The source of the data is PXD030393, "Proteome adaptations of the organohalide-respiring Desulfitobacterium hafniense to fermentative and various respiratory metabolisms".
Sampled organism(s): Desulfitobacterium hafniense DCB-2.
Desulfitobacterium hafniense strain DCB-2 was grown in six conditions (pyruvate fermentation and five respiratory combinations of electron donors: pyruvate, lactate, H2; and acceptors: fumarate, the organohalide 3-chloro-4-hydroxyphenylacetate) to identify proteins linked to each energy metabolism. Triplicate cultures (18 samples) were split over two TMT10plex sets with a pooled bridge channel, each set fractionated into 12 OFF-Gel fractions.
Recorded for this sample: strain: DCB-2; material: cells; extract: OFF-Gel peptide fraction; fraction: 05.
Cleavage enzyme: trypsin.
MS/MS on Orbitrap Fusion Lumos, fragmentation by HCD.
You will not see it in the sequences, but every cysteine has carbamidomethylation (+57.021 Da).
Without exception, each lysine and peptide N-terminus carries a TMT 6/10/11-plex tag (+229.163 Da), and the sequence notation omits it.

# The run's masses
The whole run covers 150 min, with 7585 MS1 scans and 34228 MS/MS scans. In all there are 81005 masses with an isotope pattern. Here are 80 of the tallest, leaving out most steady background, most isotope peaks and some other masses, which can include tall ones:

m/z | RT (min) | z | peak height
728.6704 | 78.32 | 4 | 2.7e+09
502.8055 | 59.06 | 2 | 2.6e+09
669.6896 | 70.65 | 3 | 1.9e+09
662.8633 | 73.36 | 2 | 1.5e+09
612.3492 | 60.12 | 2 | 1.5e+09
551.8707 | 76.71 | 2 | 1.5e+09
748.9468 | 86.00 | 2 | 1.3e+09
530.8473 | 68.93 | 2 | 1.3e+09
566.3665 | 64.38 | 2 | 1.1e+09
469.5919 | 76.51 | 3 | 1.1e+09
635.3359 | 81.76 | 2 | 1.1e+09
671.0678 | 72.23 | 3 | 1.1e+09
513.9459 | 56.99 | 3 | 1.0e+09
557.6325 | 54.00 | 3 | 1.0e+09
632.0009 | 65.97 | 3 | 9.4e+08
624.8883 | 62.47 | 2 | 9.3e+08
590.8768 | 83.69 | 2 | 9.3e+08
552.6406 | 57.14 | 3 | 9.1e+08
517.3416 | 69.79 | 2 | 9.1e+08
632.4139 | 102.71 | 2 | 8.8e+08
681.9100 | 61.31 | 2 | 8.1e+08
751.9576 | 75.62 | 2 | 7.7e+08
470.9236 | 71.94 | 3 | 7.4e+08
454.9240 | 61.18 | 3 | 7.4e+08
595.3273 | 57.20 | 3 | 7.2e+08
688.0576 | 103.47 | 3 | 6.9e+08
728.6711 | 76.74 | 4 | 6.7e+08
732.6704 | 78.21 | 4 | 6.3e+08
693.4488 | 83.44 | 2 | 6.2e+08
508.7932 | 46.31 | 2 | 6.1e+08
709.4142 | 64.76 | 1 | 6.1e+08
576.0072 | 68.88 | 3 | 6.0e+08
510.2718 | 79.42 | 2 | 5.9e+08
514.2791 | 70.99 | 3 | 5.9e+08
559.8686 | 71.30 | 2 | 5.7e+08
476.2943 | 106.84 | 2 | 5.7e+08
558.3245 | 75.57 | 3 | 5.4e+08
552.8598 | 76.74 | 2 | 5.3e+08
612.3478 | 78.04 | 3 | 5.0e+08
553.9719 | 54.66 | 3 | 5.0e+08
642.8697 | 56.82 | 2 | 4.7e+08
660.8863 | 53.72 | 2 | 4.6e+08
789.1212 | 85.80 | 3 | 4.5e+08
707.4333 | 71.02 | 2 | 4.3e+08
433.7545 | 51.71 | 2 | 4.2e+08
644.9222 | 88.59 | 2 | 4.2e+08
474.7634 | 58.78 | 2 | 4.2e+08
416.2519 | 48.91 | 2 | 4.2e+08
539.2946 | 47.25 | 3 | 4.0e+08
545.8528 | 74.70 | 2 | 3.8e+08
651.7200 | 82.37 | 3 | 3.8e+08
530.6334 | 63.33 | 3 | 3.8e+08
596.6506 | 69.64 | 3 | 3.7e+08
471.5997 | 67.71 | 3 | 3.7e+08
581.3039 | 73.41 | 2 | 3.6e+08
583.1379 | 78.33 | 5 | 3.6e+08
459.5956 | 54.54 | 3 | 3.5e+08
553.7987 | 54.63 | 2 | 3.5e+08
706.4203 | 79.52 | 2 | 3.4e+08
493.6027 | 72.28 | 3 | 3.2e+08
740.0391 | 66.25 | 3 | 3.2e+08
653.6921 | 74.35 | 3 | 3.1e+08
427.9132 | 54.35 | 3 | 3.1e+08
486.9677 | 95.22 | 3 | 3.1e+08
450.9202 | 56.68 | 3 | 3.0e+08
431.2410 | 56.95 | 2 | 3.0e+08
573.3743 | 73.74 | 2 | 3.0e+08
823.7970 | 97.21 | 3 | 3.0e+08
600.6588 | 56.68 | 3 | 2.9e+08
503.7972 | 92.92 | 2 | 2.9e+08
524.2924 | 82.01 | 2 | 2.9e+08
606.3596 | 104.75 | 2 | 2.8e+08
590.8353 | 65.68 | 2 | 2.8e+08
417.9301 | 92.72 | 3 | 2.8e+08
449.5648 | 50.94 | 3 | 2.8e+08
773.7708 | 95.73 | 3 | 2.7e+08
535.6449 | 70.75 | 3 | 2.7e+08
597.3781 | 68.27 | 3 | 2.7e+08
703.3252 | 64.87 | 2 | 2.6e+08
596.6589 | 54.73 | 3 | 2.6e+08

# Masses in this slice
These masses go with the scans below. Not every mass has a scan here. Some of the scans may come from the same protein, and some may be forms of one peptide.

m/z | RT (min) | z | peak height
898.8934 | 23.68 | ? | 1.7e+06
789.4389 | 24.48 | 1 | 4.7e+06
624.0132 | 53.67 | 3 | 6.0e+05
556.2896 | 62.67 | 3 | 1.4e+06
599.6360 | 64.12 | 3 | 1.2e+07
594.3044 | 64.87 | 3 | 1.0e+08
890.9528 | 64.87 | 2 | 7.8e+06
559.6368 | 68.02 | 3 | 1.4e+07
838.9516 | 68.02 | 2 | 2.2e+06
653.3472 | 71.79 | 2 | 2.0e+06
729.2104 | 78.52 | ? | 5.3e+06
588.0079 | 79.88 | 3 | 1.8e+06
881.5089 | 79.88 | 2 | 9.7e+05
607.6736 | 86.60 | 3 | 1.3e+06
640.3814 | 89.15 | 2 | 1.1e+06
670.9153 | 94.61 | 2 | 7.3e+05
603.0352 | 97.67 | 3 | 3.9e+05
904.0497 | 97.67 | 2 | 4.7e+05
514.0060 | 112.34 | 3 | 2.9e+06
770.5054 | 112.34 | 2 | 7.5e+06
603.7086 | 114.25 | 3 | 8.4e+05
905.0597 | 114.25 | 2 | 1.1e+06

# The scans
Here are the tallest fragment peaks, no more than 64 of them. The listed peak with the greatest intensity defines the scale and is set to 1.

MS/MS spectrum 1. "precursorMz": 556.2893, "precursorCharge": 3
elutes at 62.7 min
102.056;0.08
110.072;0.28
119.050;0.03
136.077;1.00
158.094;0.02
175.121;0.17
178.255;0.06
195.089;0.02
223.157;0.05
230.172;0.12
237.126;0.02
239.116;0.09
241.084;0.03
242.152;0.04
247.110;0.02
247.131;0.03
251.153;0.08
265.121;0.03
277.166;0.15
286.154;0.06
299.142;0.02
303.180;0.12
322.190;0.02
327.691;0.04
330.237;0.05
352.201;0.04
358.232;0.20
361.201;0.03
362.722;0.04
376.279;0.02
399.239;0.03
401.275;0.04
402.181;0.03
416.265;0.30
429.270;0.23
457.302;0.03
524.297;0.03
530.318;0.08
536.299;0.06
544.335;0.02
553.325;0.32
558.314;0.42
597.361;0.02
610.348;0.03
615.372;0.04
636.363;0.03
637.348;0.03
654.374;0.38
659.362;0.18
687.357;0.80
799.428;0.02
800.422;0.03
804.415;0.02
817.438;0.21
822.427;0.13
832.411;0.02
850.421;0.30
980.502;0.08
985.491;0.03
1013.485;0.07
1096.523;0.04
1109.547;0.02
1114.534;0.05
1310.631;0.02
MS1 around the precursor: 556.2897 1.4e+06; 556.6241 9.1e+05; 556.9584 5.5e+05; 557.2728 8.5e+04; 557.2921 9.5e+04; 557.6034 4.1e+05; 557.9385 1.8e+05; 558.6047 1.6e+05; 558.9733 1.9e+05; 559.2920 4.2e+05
Annotated peaks:
* 102.06 = Imm-E
* 110.07 = Imm-H
* 136.08 = Imm-Y
* 158.09 = y(1)-NH3
* 175.12 = y(1)
* 223.16 = internal-HL-CO
* 230.17 = cleaved tag
* 237.13 = internal-YT-CO
* 239.12 = internal-TH
* 242.15 = internal-LQ
* 247.11 = internal-YT-H2O
* 251.15 = internal-HL
* 265.12 = internal-YT
* 277.17 = y(4)(2+)
* 286.15 = y(2)-NH3
* 303.18 = y(2)
* 327.69 = y(5)(2+)
* 330.24 = a(1)
* 352.20 = internal-THL
* 358.23 = b(1)
* 399.24 = y(3)-NH3
* 401.28 = a(2)
* 402.18 = internal-YTH
* 416.27 = y(3)
* 429.27 = b(2)
* 530.32 = a(3)
* 536.30 = y(4)-NH3
* 553.33 = y(4)
* 558.31 = b(3)
* 636.36 = y(5)-H2O
* 637.35 = y(5)-NH3
* 654.37 = y(5)
* 659.36 = a(4)
* 687.36 = b(4)
* 799.43 = y(6)-H2O
* 817.44 = y(6)
* 822.43 = a(5)
* 832.41 = b(5)-H2O
* 850.42 = b(5)
* 980.50 = y(7)
* 985.49 = a(6)
* 1013.49 = b(6)
* 1096.52 = b(7)-H2O
* 1109.55 = y(8)
* 1114.53 = b(7)
Best candidate: QAEEYYTHLQR, probability 99%

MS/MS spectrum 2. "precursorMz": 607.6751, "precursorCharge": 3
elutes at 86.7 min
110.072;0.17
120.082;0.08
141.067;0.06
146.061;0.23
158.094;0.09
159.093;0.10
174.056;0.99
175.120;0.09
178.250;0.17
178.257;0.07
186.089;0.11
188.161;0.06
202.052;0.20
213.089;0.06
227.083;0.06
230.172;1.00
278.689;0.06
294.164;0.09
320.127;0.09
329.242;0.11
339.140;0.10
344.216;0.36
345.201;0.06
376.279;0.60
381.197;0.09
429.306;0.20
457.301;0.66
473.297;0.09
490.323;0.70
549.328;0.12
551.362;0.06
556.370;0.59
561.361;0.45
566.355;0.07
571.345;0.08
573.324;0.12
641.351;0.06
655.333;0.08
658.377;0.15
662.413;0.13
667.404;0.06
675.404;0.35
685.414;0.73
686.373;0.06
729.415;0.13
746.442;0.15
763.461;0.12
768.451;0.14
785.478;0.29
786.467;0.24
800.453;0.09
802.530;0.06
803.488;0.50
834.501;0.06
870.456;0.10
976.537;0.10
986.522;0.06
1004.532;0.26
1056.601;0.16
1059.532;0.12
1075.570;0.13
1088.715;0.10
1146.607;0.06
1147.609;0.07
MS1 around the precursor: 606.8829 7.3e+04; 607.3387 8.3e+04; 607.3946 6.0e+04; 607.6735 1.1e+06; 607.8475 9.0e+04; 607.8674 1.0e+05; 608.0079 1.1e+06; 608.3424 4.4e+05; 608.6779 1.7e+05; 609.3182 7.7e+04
Annotated peaks:
* 158.09 = internal-AN-CO
* 159.09 = Imm-W
* 186.09 = internal-AN
* 230.17 = cleaved tag
* 320.13 = internal-TW[+31.9898]
* 344.22 = b(1)
* 376.28 = y(1)
* 429.31 = a(2)
* 457.30 = b(2)
* 473.30 = y(2)-NH3
* 490.32 = y(2)
* 556.37 = b(3)
* 561.36 = y(3)
* 658.38 = y(4)-NH3
* 667.40 = b(4)-H2O
* 675.40 = y(4)
* 685.41 = b(4)
* 729.42 = y(5)-NH3
* 746.44 = y(5)
* 768.45 = b(5)-H2O
* 786.47 = b(5)
* 800.45 = y(6)-NH3
* 976.54 = a(6)
* 986.52 = b(6)-H2O
* 1004.53 = b(6)
* 1075.57 = b(7)
* 1146.61 = b(8)
* 1147.61 = b(8) isotope
Best candidate: NIVETW[+31.9898]AANANK, probability 90%

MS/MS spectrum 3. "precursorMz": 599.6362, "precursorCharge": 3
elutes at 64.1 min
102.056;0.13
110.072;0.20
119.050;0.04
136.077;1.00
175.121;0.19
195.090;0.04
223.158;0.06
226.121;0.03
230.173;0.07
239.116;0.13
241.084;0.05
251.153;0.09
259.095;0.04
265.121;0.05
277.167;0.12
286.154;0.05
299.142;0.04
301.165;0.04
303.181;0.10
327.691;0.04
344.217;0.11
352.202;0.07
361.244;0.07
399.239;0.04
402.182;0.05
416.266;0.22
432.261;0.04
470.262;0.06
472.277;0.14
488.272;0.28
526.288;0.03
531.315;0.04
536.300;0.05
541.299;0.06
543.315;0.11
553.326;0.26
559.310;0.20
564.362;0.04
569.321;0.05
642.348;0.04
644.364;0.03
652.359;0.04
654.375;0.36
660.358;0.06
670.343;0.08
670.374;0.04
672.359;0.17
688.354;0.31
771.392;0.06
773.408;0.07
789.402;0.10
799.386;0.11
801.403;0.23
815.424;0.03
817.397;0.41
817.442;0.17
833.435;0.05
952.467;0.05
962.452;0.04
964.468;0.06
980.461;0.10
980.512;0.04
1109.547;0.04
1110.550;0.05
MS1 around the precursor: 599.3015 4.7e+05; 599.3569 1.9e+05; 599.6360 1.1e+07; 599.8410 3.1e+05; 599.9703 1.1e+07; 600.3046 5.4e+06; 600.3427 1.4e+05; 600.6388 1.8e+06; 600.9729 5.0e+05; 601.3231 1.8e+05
Annotated peaks: no assignments
Best candidate: no reliable match

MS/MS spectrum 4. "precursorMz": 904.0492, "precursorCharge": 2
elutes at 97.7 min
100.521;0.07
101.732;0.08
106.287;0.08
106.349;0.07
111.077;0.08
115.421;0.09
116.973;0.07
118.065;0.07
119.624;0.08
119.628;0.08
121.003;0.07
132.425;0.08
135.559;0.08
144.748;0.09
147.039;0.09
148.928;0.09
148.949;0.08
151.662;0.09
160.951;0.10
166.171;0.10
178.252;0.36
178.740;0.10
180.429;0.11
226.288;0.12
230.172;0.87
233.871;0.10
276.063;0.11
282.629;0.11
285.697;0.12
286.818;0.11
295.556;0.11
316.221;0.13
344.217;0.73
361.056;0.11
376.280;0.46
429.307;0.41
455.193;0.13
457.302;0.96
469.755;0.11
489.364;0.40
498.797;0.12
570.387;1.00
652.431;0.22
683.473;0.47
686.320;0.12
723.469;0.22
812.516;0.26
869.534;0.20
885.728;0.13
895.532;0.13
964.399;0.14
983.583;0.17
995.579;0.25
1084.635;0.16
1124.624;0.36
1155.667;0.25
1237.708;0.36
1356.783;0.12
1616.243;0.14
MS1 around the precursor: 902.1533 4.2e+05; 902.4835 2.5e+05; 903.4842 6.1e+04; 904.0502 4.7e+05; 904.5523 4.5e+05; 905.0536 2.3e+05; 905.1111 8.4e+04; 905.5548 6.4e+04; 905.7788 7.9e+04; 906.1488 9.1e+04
Annotated peaks:
* 230.17 = cleaved tag
* 316.22 = a(1)
* 344.22 = b(1)
* 376.28 = y(1)
* 429.31 = a(2)
* 457.30 = b(2)
* 489.36 = y(2)
* 570.39 = b(3)
* 652.43 = y(3)
* 683.47 = b(4)
* 723.47 = y(4)
* 812.52 = b(5)
* 869.53 = b(6)
* 895.53 = parent-NH3(2+)
* 983.58 = b(7)
* 995.58 = y(7)
* 1084.64 = b(8)
* 1124.62 = y(8)
* 1155.67 = b(9)
* 1237.71 = y(9)
Best candidate: NLLIEGNTAYLK, probability 99%

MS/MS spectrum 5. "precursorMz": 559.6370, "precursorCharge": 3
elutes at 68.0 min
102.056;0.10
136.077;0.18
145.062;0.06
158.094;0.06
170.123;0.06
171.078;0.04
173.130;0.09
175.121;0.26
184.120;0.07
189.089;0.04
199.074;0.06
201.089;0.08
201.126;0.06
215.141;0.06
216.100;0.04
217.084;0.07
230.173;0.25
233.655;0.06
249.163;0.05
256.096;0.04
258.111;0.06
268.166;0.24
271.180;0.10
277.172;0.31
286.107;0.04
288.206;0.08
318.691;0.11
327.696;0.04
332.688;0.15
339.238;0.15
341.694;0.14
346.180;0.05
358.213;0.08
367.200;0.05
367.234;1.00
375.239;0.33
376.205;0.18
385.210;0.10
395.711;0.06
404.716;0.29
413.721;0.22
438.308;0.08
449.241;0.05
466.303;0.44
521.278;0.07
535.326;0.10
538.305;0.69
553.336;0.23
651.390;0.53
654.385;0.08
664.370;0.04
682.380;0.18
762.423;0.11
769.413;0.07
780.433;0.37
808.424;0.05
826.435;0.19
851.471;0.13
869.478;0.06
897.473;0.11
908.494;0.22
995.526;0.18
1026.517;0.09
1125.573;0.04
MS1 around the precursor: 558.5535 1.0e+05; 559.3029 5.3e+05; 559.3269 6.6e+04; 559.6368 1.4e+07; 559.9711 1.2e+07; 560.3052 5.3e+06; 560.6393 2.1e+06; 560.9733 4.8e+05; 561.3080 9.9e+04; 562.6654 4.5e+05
Annotated peaks:
* 102.06 = Imm-E
* 136.08 = Imm-Y
* 145.06 = internal-SG
* 158.09 = y(1)-NH3
* 173.13 = internal-SI-CO
* 175.12 = y(1)
* 184.12 = b(1)(2+)
* 189.09 = internal-SE-CO
* 199.07 = internal-SE-H2O
* 201.09 = internal-AE
* 201.13 = internal-SI
* 216.10 = internal-SGA
* 217.08 = internal-SE
* 230.17 = cleaved tag
* 233.66 = b(2)(2+)
* 258.11 = internal-GAE
* 268.17 = b(3)-H2O(2+)
* 271.18 = y(2)-NH3
* 277.17 = b(3)(2+)
* 288.21 = y(2)
* 332.69 = b(4)-H2O(2+)
* 339.24 = a(1)
* 341.69 = b(4)(2+)
* 358.21 = y(3)-NH3
* 367.23 = b(1)
* 375.24 = y(3)
* 376.21 = b(5)-H2O(2+)
* 385.21 = b(5)(2+)
* 404.72 = b(6)-H2O(2+)
* 413.72 = b(6)(2+)
* 438.31 = a(2)
* 449.24 = b(7)(2+)
* 466.30 = b(2)
* 521.28 = y(4)-NH3
* 535.33 = b(3)-H2O
* 538.31 = y(4)
* 553.34 = b(3)
* 651.39 = y(5)
* 654.39 = a(4)
* 664.37 = b(4)-H2O
* 682.38 = b(4)
* 762.42 = y(6)-H2O
* 769.41 = b(5)
* 780.43 = y(6)
* 808.42 = b(6)-H2O
* 826.44 = b(6)
* 851.47 = y(7)
* 869.48 = a(7)
* 897.47 = b(7)
* 908.49 = y(8)
* 995.53 = y(9)
* 1026.52 = b(8)
Best candidate: HVSESGAELYSIR, probability 99%

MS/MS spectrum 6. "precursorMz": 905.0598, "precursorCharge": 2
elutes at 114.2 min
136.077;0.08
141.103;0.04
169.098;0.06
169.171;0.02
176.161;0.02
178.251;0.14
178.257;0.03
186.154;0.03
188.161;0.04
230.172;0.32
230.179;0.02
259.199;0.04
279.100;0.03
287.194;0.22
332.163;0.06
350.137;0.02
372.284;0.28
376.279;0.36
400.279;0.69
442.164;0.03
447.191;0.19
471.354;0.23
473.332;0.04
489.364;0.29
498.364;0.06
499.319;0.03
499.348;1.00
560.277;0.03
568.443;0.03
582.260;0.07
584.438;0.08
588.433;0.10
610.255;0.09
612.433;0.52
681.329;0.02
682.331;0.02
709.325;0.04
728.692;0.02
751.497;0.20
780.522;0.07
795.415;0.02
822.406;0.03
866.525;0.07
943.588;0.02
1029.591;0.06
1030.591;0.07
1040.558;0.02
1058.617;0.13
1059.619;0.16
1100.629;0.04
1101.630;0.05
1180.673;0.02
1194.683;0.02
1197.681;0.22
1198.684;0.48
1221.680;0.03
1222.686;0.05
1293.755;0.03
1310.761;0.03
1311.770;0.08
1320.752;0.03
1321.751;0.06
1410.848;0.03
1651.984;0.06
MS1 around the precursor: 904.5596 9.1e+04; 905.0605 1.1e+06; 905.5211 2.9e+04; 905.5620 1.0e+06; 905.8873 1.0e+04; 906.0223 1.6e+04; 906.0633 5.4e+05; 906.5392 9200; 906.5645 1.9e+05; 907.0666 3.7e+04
Annotated peaks:
* 136.08 = Imm-Y
* 141.10 = internal-PA-CO
* 169.10 = internal-PA
* 230.17 = cleaved tag
* 259.20 = a(1)
* 279.10 = internal-YD
* 287.19 = b(1)
* 332.16 = internal-PAY
* 350.14 = internal-AYD
* 372.28 = a(2)
* 376.28 = y(1)
* 400.28 = b(2)
* 442.16 = internal-YDY
* 447.19 = internal-PAYD
* 471.35 = a(3)
* 489.36 = y(2)
* 499.35 = b(3)
* 584.44 = a(4)
* 588.43 = y(3)
* 610.26 = internal-PAYDY
* 612.43 = b(4)
* 709.33 = internal-PAYDYV
* 751.50 = y(4)
* 780.52 = b(6)
* 866.53 = y(5)
* 943.59 = b(7)
* 1029.59 = y(6)
* 1030.59 = y(6) isotope
* 1058.62 = b(8)
* 1059.62 = b(8) isotope
* 1100.63 = y(7)
* 1101.63 = y(7) isotope
* 1197.68 = y(8)
* 1221.68 = b(9)
* 1310.76 = y(9)
* 1320.75 = b(10)
Best candidate: GLVLPAYDYVLK, probability 99%

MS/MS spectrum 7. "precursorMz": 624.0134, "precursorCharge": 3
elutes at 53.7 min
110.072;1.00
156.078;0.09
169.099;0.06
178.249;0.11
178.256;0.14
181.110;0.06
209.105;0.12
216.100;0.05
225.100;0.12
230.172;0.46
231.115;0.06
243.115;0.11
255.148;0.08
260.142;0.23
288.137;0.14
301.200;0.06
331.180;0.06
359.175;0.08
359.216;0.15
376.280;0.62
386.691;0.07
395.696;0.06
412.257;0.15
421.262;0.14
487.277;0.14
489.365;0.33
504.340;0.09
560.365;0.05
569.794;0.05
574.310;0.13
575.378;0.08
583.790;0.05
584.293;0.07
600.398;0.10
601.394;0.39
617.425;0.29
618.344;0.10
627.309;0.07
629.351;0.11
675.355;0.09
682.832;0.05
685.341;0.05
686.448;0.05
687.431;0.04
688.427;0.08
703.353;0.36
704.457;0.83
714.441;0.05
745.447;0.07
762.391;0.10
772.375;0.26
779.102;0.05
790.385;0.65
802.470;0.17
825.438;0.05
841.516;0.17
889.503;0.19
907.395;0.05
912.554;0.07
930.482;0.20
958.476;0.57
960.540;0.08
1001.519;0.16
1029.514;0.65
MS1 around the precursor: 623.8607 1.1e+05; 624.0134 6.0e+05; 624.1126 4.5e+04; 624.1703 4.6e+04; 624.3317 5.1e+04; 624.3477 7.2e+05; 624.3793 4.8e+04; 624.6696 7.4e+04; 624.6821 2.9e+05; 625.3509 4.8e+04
Annotated peaks:
* 110.07 = Imm-H
* 169.10 = internal-PA
* 181.11 = internal-AH-CO
* 209.11 = internal-AH
* 216.10 = internal-QS
* 225.10 = internal-HS
* 230.17 = cleaved tag
* 359.22 = b(1)
* 376.28 = y(1)
* 412.26 = y(5)-H2O(2+)
* 421.26 = y(5)(2+)
* 487.28 = b(2)
* 489.37 = y(2)
* 574.31 = b(3)
* 583.79 = b(9)(2+)
* 584.29 = b(9)(2+) isotope
* 600.40 = y(3)-NH3
* 617.43 = y(3)
* 618.34 = parent-NH3(3+)
* 627.31 = b(10)(2+)
* 675.36 = a(4)
* 685.34 = b(4)-H2O
* 686.45 = y(4)-H2O
* 687.43 = y(4)-NH3
* 703.35 = b(4)
* 704.46 = y(4)
* 762.39 = a(5)
* 772.38 = b(5)-H2O
* 790.39 = b(5)
* 841.52 = y(5)
* 912.55 = y(6)
* 930.48 = a(7)
* 958.48 = b(7)
* 1001.52 = a(8)
* 1029.51 = b(8)
Best candidate: EQSESPAAHSQLK, probability 99%

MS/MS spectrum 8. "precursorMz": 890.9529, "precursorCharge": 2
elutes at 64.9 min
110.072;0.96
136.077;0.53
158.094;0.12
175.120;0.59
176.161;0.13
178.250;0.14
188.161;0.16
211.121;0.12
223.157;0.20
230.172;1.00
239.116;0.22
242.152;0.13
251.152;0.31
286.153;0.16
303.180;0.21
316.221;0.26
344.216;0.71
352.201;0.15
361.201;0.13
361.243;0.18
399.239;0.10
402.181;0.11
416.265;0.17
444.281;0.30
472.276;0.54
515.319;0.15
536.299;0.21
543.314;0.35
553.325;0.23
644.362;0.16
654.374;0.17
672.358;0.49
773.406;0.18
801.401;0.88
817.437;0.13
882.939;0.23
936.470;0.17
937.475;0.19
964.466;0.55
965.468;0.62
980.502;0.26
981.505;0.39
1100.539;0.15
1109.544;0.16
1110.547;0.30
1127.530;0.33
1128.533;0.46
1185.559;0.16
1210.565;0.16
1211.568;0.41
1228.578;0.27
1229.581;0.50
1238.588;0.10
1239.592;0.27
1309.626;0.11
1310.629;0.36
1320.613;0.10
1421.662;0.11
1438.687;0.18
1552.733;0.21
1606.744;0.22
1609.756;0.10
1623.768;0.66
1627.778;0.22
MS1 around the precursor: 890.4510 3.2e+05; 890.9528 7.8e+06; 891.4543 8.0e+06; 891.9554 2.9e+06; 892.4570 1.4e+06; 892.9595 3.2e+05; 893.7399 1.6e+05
Compared with scan 1, this peptide measures about 114.05 Da heavier. The peaks in common include scan 1's y(1), y(2), y(3), y(4), y(5), y(6), y(7) and y(8). Shifted by that mass: that scan's b(1) to 472.28 (b(2) here), b(2) to 543.31 (b(3) here), b(3) to 672.36 (b(4) here), b(4) to 801.40 (b(5) here), b(5) to 964.47 (b(6) here).
Annotated peaks:
* 110.07 = Imm-H
* 136.08 = Imm-Y
* 158.09 = y(1)-NH3
* 175.12 = y(1)
* 211.12 = internal-TH-CO
* 223.16 = internal-HL-CO
* 230.17 = cleaved tag
* 239.12 = internal-TH
* 242.15 = internal-LQ
* 251.15 = internal-HL
* 286.15 = y(2)-NH3
* 303.18 = y(2)
* 316.22 = a(1)
* 344.22 = b(1)
* 352.20 = internal-THL
* 399.24 = y(3)-NH3
* 402.18 = internal-YTH
* 416.27 = y(3)
* 444.28 = a(2)
* 472.28 = b(2)
* 515.32 = a(3)
* 536.30 = y(4)-NH3
* 543.31 = b(3)
* 553.33 = y(4)
* 644.36 = a(4)
* 654.37 = y(5)
* 672.36 = b(4)
* 773.41 = a(5)
* 801.40 = b(5)
* 817.44 = y(6)
* 936.47 = a(6)
* 937.48 = a(6) isotope
* 964.47 = b(6)
* 965.47 = b(6) isotope
* 980.50 = y(7)
* 1109.54 = y(8)
* 1127.53 = b(7)
* 1128.53 = b(7) isotope
* 1210.57 = b(8)-H2O
* 1228.58 = b(8)
* 1238.59 = y(9)
* 1309.63 = y(10)
Best candidate: NQAEEYYTHLQR, probability 99%

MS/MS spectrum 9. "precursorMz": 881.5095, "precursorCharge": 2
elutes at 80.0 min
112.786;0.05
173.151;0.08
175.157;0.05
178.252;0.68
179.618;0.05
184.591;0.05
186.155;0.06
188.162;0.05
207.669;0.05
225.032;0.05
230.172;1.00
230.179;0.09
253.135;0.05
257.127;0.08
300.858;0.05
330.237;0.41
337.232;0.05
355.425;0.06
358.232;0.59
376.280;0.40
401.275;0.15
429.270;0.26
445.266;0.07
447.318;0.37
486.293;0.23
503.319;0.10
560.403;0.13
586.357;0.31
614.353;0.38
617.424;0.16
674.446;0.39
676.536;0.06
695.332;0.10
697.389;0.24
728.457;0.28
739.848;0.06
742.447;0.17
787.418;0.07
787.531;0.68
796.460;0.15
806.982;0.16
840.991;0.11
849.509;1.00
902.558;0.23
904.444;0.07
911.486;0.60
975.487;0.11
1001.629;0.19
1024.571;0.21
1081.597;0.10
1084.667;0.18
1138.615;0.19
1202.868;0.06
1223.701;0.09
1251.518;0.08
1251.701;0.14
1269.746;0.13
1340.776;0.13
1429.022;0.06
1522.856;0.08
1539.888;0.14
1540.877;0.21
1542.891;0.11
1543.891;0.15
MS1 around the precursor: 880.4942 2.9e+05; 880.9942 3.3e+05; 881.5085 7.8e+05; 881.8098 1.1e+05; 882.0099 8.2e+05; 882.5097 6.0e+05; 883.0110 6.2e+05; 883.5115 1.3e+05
Annotated peaks:
* 230.17 = cleaved tag
* 257.13 = internal-AGQ
* 330.24 = a(1)
* 358.23 = b(1)
* 376.28 = y(1)
* 401.28 = a(2)
* 429.27 = b(2)
* 447.32 = y(2)
* 486.29 = b(3)
* 560.40 = y(3)
* 586.36 = a(4)
* 614.35 = b(4)
* 617.42 = y(4)
* 674.45 = y(5)
* 697.39 = b(5)-CH4SO
* 787.53 = y(6)
* 796.46 = b(6)-CH4SO
* 849.51 = parent-CH4SO(2+)
* 902.56 = y(7)
* 911.49 = b(7)-CH4SO
* 975.49 = b(7)
* 1001.63 = y(8)
* 1024.57 = b(8)-CH4SO
* 1081.60 = b(9)-CH4SO
* 1084.67 = y(9)-CH4SO
* 1138.62 = b(10)-CH4SO
* 1251.70 = b(11)-CH4SO
* 1269.75 = y(11)-CH4SO
Best candidate: QAGQM[+15.9949]VDLGGIAK, probability 99%

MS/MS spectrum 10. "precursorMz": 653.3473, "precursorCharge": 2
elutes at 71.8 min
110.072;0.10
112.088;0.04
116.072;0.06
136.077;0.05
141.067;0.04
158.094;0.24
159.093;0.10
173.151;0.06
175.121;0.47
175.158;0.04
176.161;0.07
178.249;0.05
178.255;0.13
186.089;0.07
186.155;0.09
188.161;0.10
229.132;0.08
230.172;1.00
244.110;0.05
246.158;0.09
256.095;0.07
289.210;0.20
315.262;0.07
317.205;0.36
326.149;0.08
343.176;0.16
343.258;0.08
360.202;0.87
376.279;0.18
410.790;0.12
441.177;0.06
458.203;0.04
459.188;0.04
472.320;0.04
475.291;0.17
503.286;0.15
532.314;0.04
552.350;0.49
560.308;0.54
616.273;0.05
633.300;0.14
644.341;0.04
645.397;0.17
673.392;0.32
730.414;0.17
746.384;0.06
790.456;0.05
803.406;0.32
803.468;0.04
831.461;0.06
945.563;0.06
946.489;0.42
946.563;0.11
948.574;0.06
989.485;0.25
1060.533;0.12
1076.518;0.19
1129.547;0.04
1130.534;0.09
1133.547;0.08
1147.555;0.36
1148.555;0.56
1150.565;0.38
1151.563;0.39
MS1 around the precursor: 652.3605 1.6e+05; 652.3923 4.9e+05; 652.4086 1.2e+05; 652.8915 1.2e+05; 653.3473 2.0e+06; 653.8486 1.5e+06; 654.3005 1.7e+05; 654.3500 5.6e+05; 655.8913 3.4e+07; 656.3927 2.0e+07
Annotated peaks:
* 112.09 = Imm-R-NH3
* 158.09 = y(1)-NH3
* 159.09 = Imm-W
* 175.12 = y(1)
* 186.09 = internal-NA
* 229.13 = y(2)-NH3
* 230.17 = cleaved tag
* 244.11 = internal-WG
* 246.16 = y(2)
* 289.21 = a(1)
* 317.21 = b(1)
* 343.18 = y(3)-NH3
* 360.20 = y(3)
* 458.20 = y(4)-NH3
* 475.29 = a(2)
* 503.29 = b(2)
* 532.31 = a(3)
* 560.31 = b(3)
* 616.27 = y(6)-NH3
* 633.30 = y(6)
* 644.34 = parent-H2O(2+)
* 645.40 = a(4)
* 673.39 = b(4)
* 730.41 = b(5)
* 746.38 = y(7)
* 803.41 = y(8)
* 803.47 = a(6)
* 831.46 = b(6)
* 946.49 = b(7)
* 989.49 = y(9)
* 1060.53 = b(8)
Best candidate: SWGIGTDNAR, probability 99%

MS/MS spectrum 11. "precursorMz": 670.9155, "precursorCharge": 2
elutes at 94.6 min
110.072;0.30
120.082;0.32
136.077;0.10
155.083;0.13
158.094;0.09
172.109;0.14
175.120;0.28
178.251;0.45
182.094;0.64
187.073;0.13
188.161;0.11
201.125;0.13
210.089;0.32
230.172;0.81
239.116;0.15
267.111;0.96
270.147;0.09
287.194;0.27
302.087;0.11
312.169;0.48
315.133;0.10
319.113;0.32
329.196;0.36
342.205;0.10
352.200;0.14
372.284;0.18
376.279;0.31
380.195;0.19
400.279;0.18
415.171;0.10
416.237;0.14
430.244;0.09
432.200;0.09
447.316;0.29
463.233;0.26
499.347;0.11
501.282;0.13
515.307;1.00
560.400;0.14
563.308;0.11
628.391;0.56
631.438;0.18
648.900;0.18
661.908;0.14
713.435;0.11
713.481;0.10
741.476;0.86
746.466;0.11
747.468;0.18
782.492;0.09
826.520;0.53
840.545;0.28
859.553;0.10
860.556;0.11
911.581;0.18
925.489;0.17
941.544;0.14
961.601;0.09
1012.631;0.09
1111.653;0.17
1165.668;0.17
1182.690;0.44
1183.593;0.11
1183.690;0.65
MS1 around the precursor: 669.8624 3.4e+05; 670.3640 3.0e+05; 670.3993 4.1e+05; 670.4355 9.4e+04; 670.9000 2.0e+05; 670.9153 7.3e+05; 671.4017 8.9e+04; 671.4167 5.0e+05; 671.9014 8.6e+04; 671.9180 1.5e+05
Annotated peaks:
* 158.09 = y(1)-NH3
* 175.12 = y(1)
* 230.17 = cleaved tag
* 270.15 = internal-ATP
* 287.19 = b(1)
* 312.17 = y(3)-NH3
* 329.20 = y(3)
* 342.21 = internal-IDI
* 372.28 = a(2)
* 400.28 = b(2)
* 430.24 = y(4)
* 501.28 = y(5)
* 515.31 = b(3)
* 628.39 = b(4)
* 661.91 = parent-H2O(2+)
* 713.44 = y(7)
* 713.48 = a(5)
* 741.48 = b(5)
* 826.52 = y(8)
* 840.55 = b(6)
* 911.58 = b(7)
* 941.54 = y(9)
* 1012.63 = b(8)
Best candidate: GIDILVATPGR, probability 99%

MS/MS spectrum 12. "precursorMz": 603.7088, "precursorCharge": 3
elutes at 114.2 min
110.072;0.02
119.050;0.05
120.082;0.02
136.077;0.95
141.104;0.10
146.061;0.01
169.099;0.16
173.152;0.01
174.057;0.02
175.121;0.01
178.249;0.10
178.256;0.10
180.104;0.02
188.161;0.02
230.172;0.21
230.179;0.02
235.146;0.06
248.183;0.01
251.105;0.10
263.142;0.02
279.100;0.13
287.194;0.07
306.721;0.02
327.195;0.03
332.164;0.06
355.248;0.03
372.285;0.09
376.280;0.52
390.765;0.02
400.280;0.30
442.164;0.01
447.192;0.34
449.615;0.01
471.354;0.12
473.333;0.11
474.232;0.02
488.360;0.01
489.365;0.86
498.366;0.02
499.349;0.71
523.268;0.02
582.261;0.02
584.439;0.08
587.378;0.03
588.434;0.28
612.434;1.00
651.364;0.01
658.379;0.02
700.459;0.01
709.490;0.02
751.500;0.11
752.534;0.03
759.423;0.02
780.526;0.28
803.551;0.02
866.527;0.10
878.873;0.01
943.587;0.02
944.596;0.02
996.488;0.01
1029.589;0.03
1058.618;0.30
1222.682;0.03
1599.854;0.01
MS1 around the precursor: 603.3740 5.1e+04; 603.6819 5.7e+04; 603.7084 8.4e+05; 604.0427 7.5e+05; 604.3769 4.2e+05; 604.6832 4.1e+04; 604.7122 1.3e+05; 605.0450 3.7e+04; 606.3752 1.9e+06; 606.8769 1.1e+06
The same neutral mass as scan 6, in a different charge state and at about the same time. Shared peaks include that scan's b(7), b(8), y(1), y(2), y(3), y(4), y(5) and y(6).
Annotated peaks:
* 136.08 = Imm-Y
* 141.10 = internal-PA-CO
* 169.10 = internal-PA
* 230.17 = cleaved tag
* 235.15 = internal-YV-CO
* 251.11 = internal-YD-CO
* 263.14 = internal-YV
* 279.10 = internal-YD
* 287.19 = b(1)
* 332.16 = internal-PAY
* 372.29 = a(2)
* 376.28 = y(1)
* 400.28 = b(2)
* 442.16 = internal-YDY
* 447.19 = internal-PAYD
* 471.35 = a(3)
* 489.37 = y(2)
* 499.35 = b(3)
* 584.44 = a(4)
* 588.43 = y(3)
* 612.43 = b(4)
* 709.49 = b(5)
* 751.50 = y(4)
* 752.53 = a(6)
* 780.53 = b(6)
* 866.53 = y(5)
* 943.59 = b(7)
* 1029.59 = y(6)
* 1058.62 = b(8)
Best candidate: GLVLPAYDYVLK, probability 99%

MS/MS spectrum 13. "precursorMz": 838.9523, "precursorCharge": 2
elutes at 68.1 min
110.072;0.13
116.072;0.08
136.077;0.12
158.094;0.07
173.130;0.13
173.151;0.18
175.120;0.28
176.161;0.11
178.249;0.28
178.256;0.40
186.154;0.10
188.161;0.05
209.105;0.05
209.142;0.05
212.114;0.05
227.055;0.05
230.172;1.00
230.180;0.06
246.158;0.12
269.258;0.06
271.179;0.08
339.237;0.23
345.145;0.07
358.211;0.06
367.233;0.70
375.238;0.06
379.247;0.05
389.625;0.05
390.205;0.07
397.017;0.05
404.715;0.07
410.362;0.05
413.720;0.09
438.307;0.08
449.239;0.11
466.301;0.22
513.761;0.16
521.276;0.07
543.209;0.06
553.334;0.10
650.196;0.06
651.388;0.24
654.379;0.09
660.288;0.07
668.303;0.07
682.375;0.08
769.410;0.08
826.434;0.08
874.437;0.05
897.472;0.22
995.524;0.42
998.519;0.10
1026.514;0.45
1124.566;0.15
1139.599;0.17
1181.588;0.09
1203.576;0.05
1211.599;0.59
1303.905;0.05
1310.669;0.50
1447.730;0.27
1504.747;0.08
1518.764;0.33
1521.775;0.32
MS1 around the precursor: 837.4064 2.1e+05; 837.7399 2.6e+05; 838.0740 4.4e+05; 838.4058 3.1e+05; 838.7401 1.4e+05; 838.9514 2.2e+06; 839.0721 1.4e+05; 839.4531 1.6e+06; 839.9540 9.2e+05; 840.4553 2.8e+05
Same neutral mass as scan 5, at another charge and at about the same time. Recurring here: that scan's b(6)(2+), b(7), b(7)(2+), b(8), y(1), y(3), y(5) and y(9).
Annotated peaks:
* 110.07 = Imm-H
* 136.08 = Imm-Y
* 158.09 = y(1)-NH3
* 175.12 = y(1)
* 230.17 = cleaved tag
* 271.18 = y(2)-NH3
* 339.24 = a(1)
* 345.15 = internal-ESGA
* 358.21 = y(3)-NH3
* 367.23 = b(1)
* 375.24 = y(3)
* 404.72 = b(6)-H2O(2+)
* 413.72 = b(6)(2+)
* 438.31 = a(2)
* 449.24 = b(7)(2+)
* 466.30 = b(2)
* 513.76 = b(8)(2+)
* 521.28 = y(4)-NH3
* 553.33 = b(3)
* 651.39 = y(5)
* 654.38 = a(4)
* 682.38 = b(4)
* 769.41 = b(5)
* 826.43 = b(6)
* 897.47 = b(7)
* 995.52 = y(9)
* 998.52 = a(8)
* 1026.51 = b(8)
* 1124.57 = y(10)
* 1139.60 = b(9)
* 1211.60 = y(11)
* 1310.67 = y(12)
Best candidate: HVSESGAELYSIR, probability 99%

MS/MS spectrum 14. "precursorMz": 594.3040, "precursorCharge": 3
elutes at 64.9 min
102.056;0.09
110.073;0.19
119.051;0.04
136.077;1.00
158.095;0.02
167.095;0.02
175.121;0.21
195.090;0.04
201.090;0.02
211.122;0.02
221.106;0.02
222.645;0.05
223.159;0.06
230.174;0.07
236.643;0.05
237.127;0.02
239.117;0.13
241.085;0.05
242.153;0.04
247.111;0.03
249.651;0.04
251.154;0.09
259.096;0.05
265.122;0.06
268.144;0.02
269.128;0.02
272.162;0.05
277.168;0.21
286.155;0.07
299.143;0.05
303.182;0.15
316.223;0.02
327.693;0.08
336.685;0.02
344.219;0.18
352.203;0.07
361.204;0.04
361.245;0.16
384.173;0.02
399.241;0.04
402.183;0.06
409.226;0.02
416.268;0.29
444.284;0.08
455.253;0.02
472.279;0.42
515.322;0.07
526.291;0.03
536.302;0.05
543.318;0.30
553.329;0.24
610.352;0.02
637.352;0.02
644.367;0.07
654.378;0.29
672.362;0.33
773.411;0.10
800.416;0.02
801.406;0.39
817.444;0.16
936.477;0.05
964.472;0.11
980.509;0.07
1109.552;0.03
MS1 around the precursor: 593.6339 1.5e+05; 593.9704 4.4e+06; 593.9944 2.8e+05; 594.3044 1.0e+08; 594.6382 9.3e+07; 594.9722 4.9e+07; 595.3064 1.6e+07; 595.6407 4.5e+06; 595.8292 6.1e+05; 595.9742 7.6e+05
The same neutral mass as scan 8, in a different charge state and at about the same time. The peaks in common include scan 8's y(1), y(2), y(3), y(4), y(5), y(6), y(7) and y(8).
Annotated peaks:
* 102.06 = Imm-E
* 110.07 = Imm-H
* 136.08 = Imm-Y
* 158.10 = y(1)-NH3
* 175.12 = y(1)
* 201.09 = internal-AE
* 211.12 = internal-TH-CO
* 221.11 = internal-TH-H2O
* 223.16 = internal-HL-CO
* 230.17 = cleaved tag
* 237.13 = internal-YT-CO
* 239.12 = internal-TH
* 241.09 = internal-EE-H2O
* 242.15 = internal-LQ
* 247.11 = internal-YT-H2O
* 251.15 = internal-HL
* 259.10 = internal-EE
* 265.12 = internal-YT
* 277.17 = y(4)(2+)
* 286.16 = y(2)-NH3
* 303.18 = y(2)
* 316.22 = a(1)
* 327.69 = y(5)(2+)
* 344.22 = b(1)
* 352.20 = internal-THL
* 384.17 = internal-YTH-H2O
* 399.24 = y(3)-NH3
* 402.18 = internal-YTH
* 409.23 = y(6)(2+)
* 416.27 = y(3)
* 444.28 = a(2)
* 455.25 = b(2)-NH3
* 472.28 = b(2)
* 515.32 = a(3)
* 526.29 = b(3)-NH3
* 536.30 = y(4)-NH3
* 543.32 = b(3)
* 553.33 = y(4)
* 637.35 = y(5)-NH3
* 644.37 = a(4)
* 654.38 = y(5)
* 672.36 = b(4)
* 773.41 = a(5)
* 800.42 = y(6)-NH3
* 801.41 = b(5)
* 817.44 = y(6)
* 936.48 = a(6)
* 964.47 = b(6)
* 980.51 = y(7)
* 1109.55 = y(8)
Best candidate: NQAEEYYTHLQR, probability 99%

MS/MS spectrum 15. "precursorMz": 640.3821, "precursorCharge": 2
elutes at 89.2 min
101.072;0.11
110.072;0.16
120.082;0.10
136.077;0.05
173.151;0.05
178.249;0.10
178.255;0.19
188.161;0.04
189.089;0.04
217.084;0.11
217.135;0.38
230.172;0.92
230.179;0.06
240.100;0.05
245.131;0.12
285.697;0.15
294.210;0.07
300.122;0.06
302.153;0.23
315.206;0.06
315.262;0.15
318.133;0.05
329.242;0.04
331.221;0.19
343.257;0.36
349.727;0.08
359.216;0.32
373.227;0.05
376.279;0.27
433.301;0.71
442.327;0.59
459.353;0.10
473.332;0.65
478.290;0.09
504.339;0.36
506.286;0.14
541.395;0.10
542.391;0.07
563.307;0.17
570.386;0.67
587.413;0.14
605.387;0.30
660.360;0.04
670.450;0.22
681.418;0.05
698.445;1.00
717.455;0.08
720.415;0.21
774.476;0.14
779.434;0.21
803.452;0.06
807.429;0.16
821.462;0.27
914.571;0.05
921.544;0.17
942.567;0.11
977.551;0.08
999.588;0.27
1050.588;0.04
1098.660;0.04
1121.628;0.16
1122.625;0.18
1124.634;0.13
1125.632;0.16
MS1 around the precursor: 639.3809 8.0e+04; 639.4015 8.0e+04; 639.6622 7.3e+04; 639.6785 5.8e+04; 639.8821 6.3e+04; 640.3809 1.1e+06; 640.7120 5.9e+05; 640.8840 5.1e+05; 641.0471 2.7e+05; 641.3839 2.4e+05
Annotated peaks:
* 120.08 = Imm-F
* 230.17 = cleaved tag
* 302.15 = internal-FGP
* 331.22 = a(1)
* 359.22 = b(1)
* 376.28 = y(1)
* 473.33 = y(2)
* 478.29 = a(2)
* 506.29 = b(2)
* 563.31 = b(3)
* 660.36 = b(4)
* 717.46 = y(4)
* 774.48 = y(5)
* 779.43 = a(5)
* 807.43 = b(5)
* 921.54 = y(6)
Best candidate: EFGPFPK, probability 99%

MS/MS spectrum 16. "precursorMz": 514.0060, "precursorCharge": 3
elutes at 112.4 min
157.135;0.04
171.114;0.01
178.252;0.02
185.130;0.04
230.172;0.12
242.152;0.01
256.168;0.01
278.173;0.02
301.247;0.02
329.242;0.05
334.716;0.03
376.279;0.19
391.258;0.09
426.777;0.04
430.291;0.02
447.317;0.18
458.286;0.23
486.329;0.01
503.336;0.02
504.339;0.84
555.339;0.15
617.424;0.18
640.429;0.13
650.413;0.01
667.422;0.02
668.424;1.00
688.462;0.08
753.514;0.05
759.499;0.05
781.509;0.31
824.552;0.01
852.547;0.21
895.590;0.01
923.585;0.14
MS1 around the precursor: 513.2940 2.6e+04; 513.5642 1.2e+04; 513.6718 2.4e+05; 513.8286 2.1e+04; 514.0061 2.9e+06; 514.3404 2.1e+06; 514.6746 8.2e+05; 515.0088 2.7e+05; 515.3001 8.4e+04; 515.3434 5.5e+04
Annotated peaks:
* 157.14 = internal-IA-CO
* 171.11 = internal-LG
* 185.13 = internal-IA
* 230.17 = cleaved tag
* 242.15 = internal-ALG
* 256.17 = internal-IAA
* 301.25 = a(1)
* 329.24 = b(1)
* 376.28 = y(1)
* 430.29 = a(2)
* 447.32 = y(2)
* 458.29 = b(2)
* 486.33 = y(3)-H2O
* 504.34 = y(3)
* 555.34 = b(3)
* 617.42 = y(4)
* 640.43 = a(4)
* 650.41 = b(4)-H2O
* 668.42 = b(4)
* 688.46 = y(5)
* 753.51 = a(5)
* 759.50 = y(6)
* 781.51 = b(5)
* 824.55 = a(6)
* 852.55 = b(6)
* 895.59 = a(7)
* 923.59 = b(7)
Best candidate: VEPLIAALGAK, probability 99%

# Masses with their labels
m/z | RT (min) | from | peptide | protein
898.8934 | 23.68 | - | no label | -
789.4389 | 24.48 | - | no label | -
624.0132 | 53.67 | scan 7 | EQSESPAAHSQLK | IstB domain protein ATP-binding protein (B8FX90)
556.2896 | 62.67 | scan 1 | QAEEYYTHLQR | grpE
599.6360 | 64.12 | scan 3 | no label | -
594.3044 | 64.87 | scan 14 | NQAEEYYTHLQR | grpE
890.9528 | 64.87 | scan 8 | NQAEEYYTHLQR | grpE
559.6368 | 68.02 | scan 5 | HVSESGAELYSIR | Sulfite reductase, dissimilatory-type beta subunit (B8G0Q2)
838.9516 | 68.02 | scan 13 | HVSESGAELYSIR | Sulfite reductase, dissimilatory-type beta subunit (B8G0Q2)
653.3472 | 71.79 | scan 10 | SWGIGTDNAR | FAD:protein FMN transferase (B8FP26)
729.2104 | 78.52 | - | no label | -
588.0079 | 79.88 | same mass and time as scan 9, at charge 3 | QAGQM[+15.9949]VDLGGIAK | FAD:protein FMN transferase (B8FP26)
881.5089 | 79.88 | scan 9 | QAGQM[+15.9949]VDLGGIAK | FAD:protein FMN transferase (B8FP26)
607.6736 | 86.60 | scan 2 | NIVETW[+31.9898]AANANK | Sulfite reductase, dissimilatory-type beta subunit (B8G0Q2)
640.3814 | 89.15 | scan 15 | EFGPFPK | larC
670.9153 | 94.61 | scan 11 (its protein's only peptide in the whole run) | GIDILVATPGR | DEAD/DEAH box helicase domain protein (B8FPB9) (rests on one peptide)
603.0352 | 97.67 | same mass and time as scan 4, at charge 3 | NLLIEGNTAYLK | FAD:protein FMN transferase (B8FP26)
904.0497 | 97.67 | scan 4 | NLLIEGNTAYLK | FAD:protein FMN transferase (B8FP26)
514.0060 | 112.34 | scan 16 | VEPLIAALGAK | Sulfite reductase, dissimilatory-type beta subunit (B8G0Q2)
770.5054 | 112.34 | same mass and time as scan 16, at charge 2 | VEPLIAALGAK | Sulfite reductase, dissimilatory-type beta subunit (B8G0Q2)
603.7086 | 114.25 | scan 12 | GLVLPAYDYVLK | glyQ
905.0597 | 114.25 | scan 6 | GLVLPAYDYVLK | glyQ

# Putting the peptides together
- Scans 1, 8 and 14: 2 peptides of Protein GrpE (grpE, B8FUN5). These scans cover residues 73-84 of its 213 residues.
- Scans 2, 5, 13 and 16: 3 peptides of Sulfite reductase, dissimilatory-type beta subunit (Dhaf_0253, B8G0Q2). These scans cover residues 39-51, 96-106 and 294-305 of its 352 residues.
- Scans 4, 9 and 10: 3 peptides of FAD:protein FMN transferase (Dhaf_1499, B8FP26). These scans cover residues 157-166 and 184-208 of its 380 residues.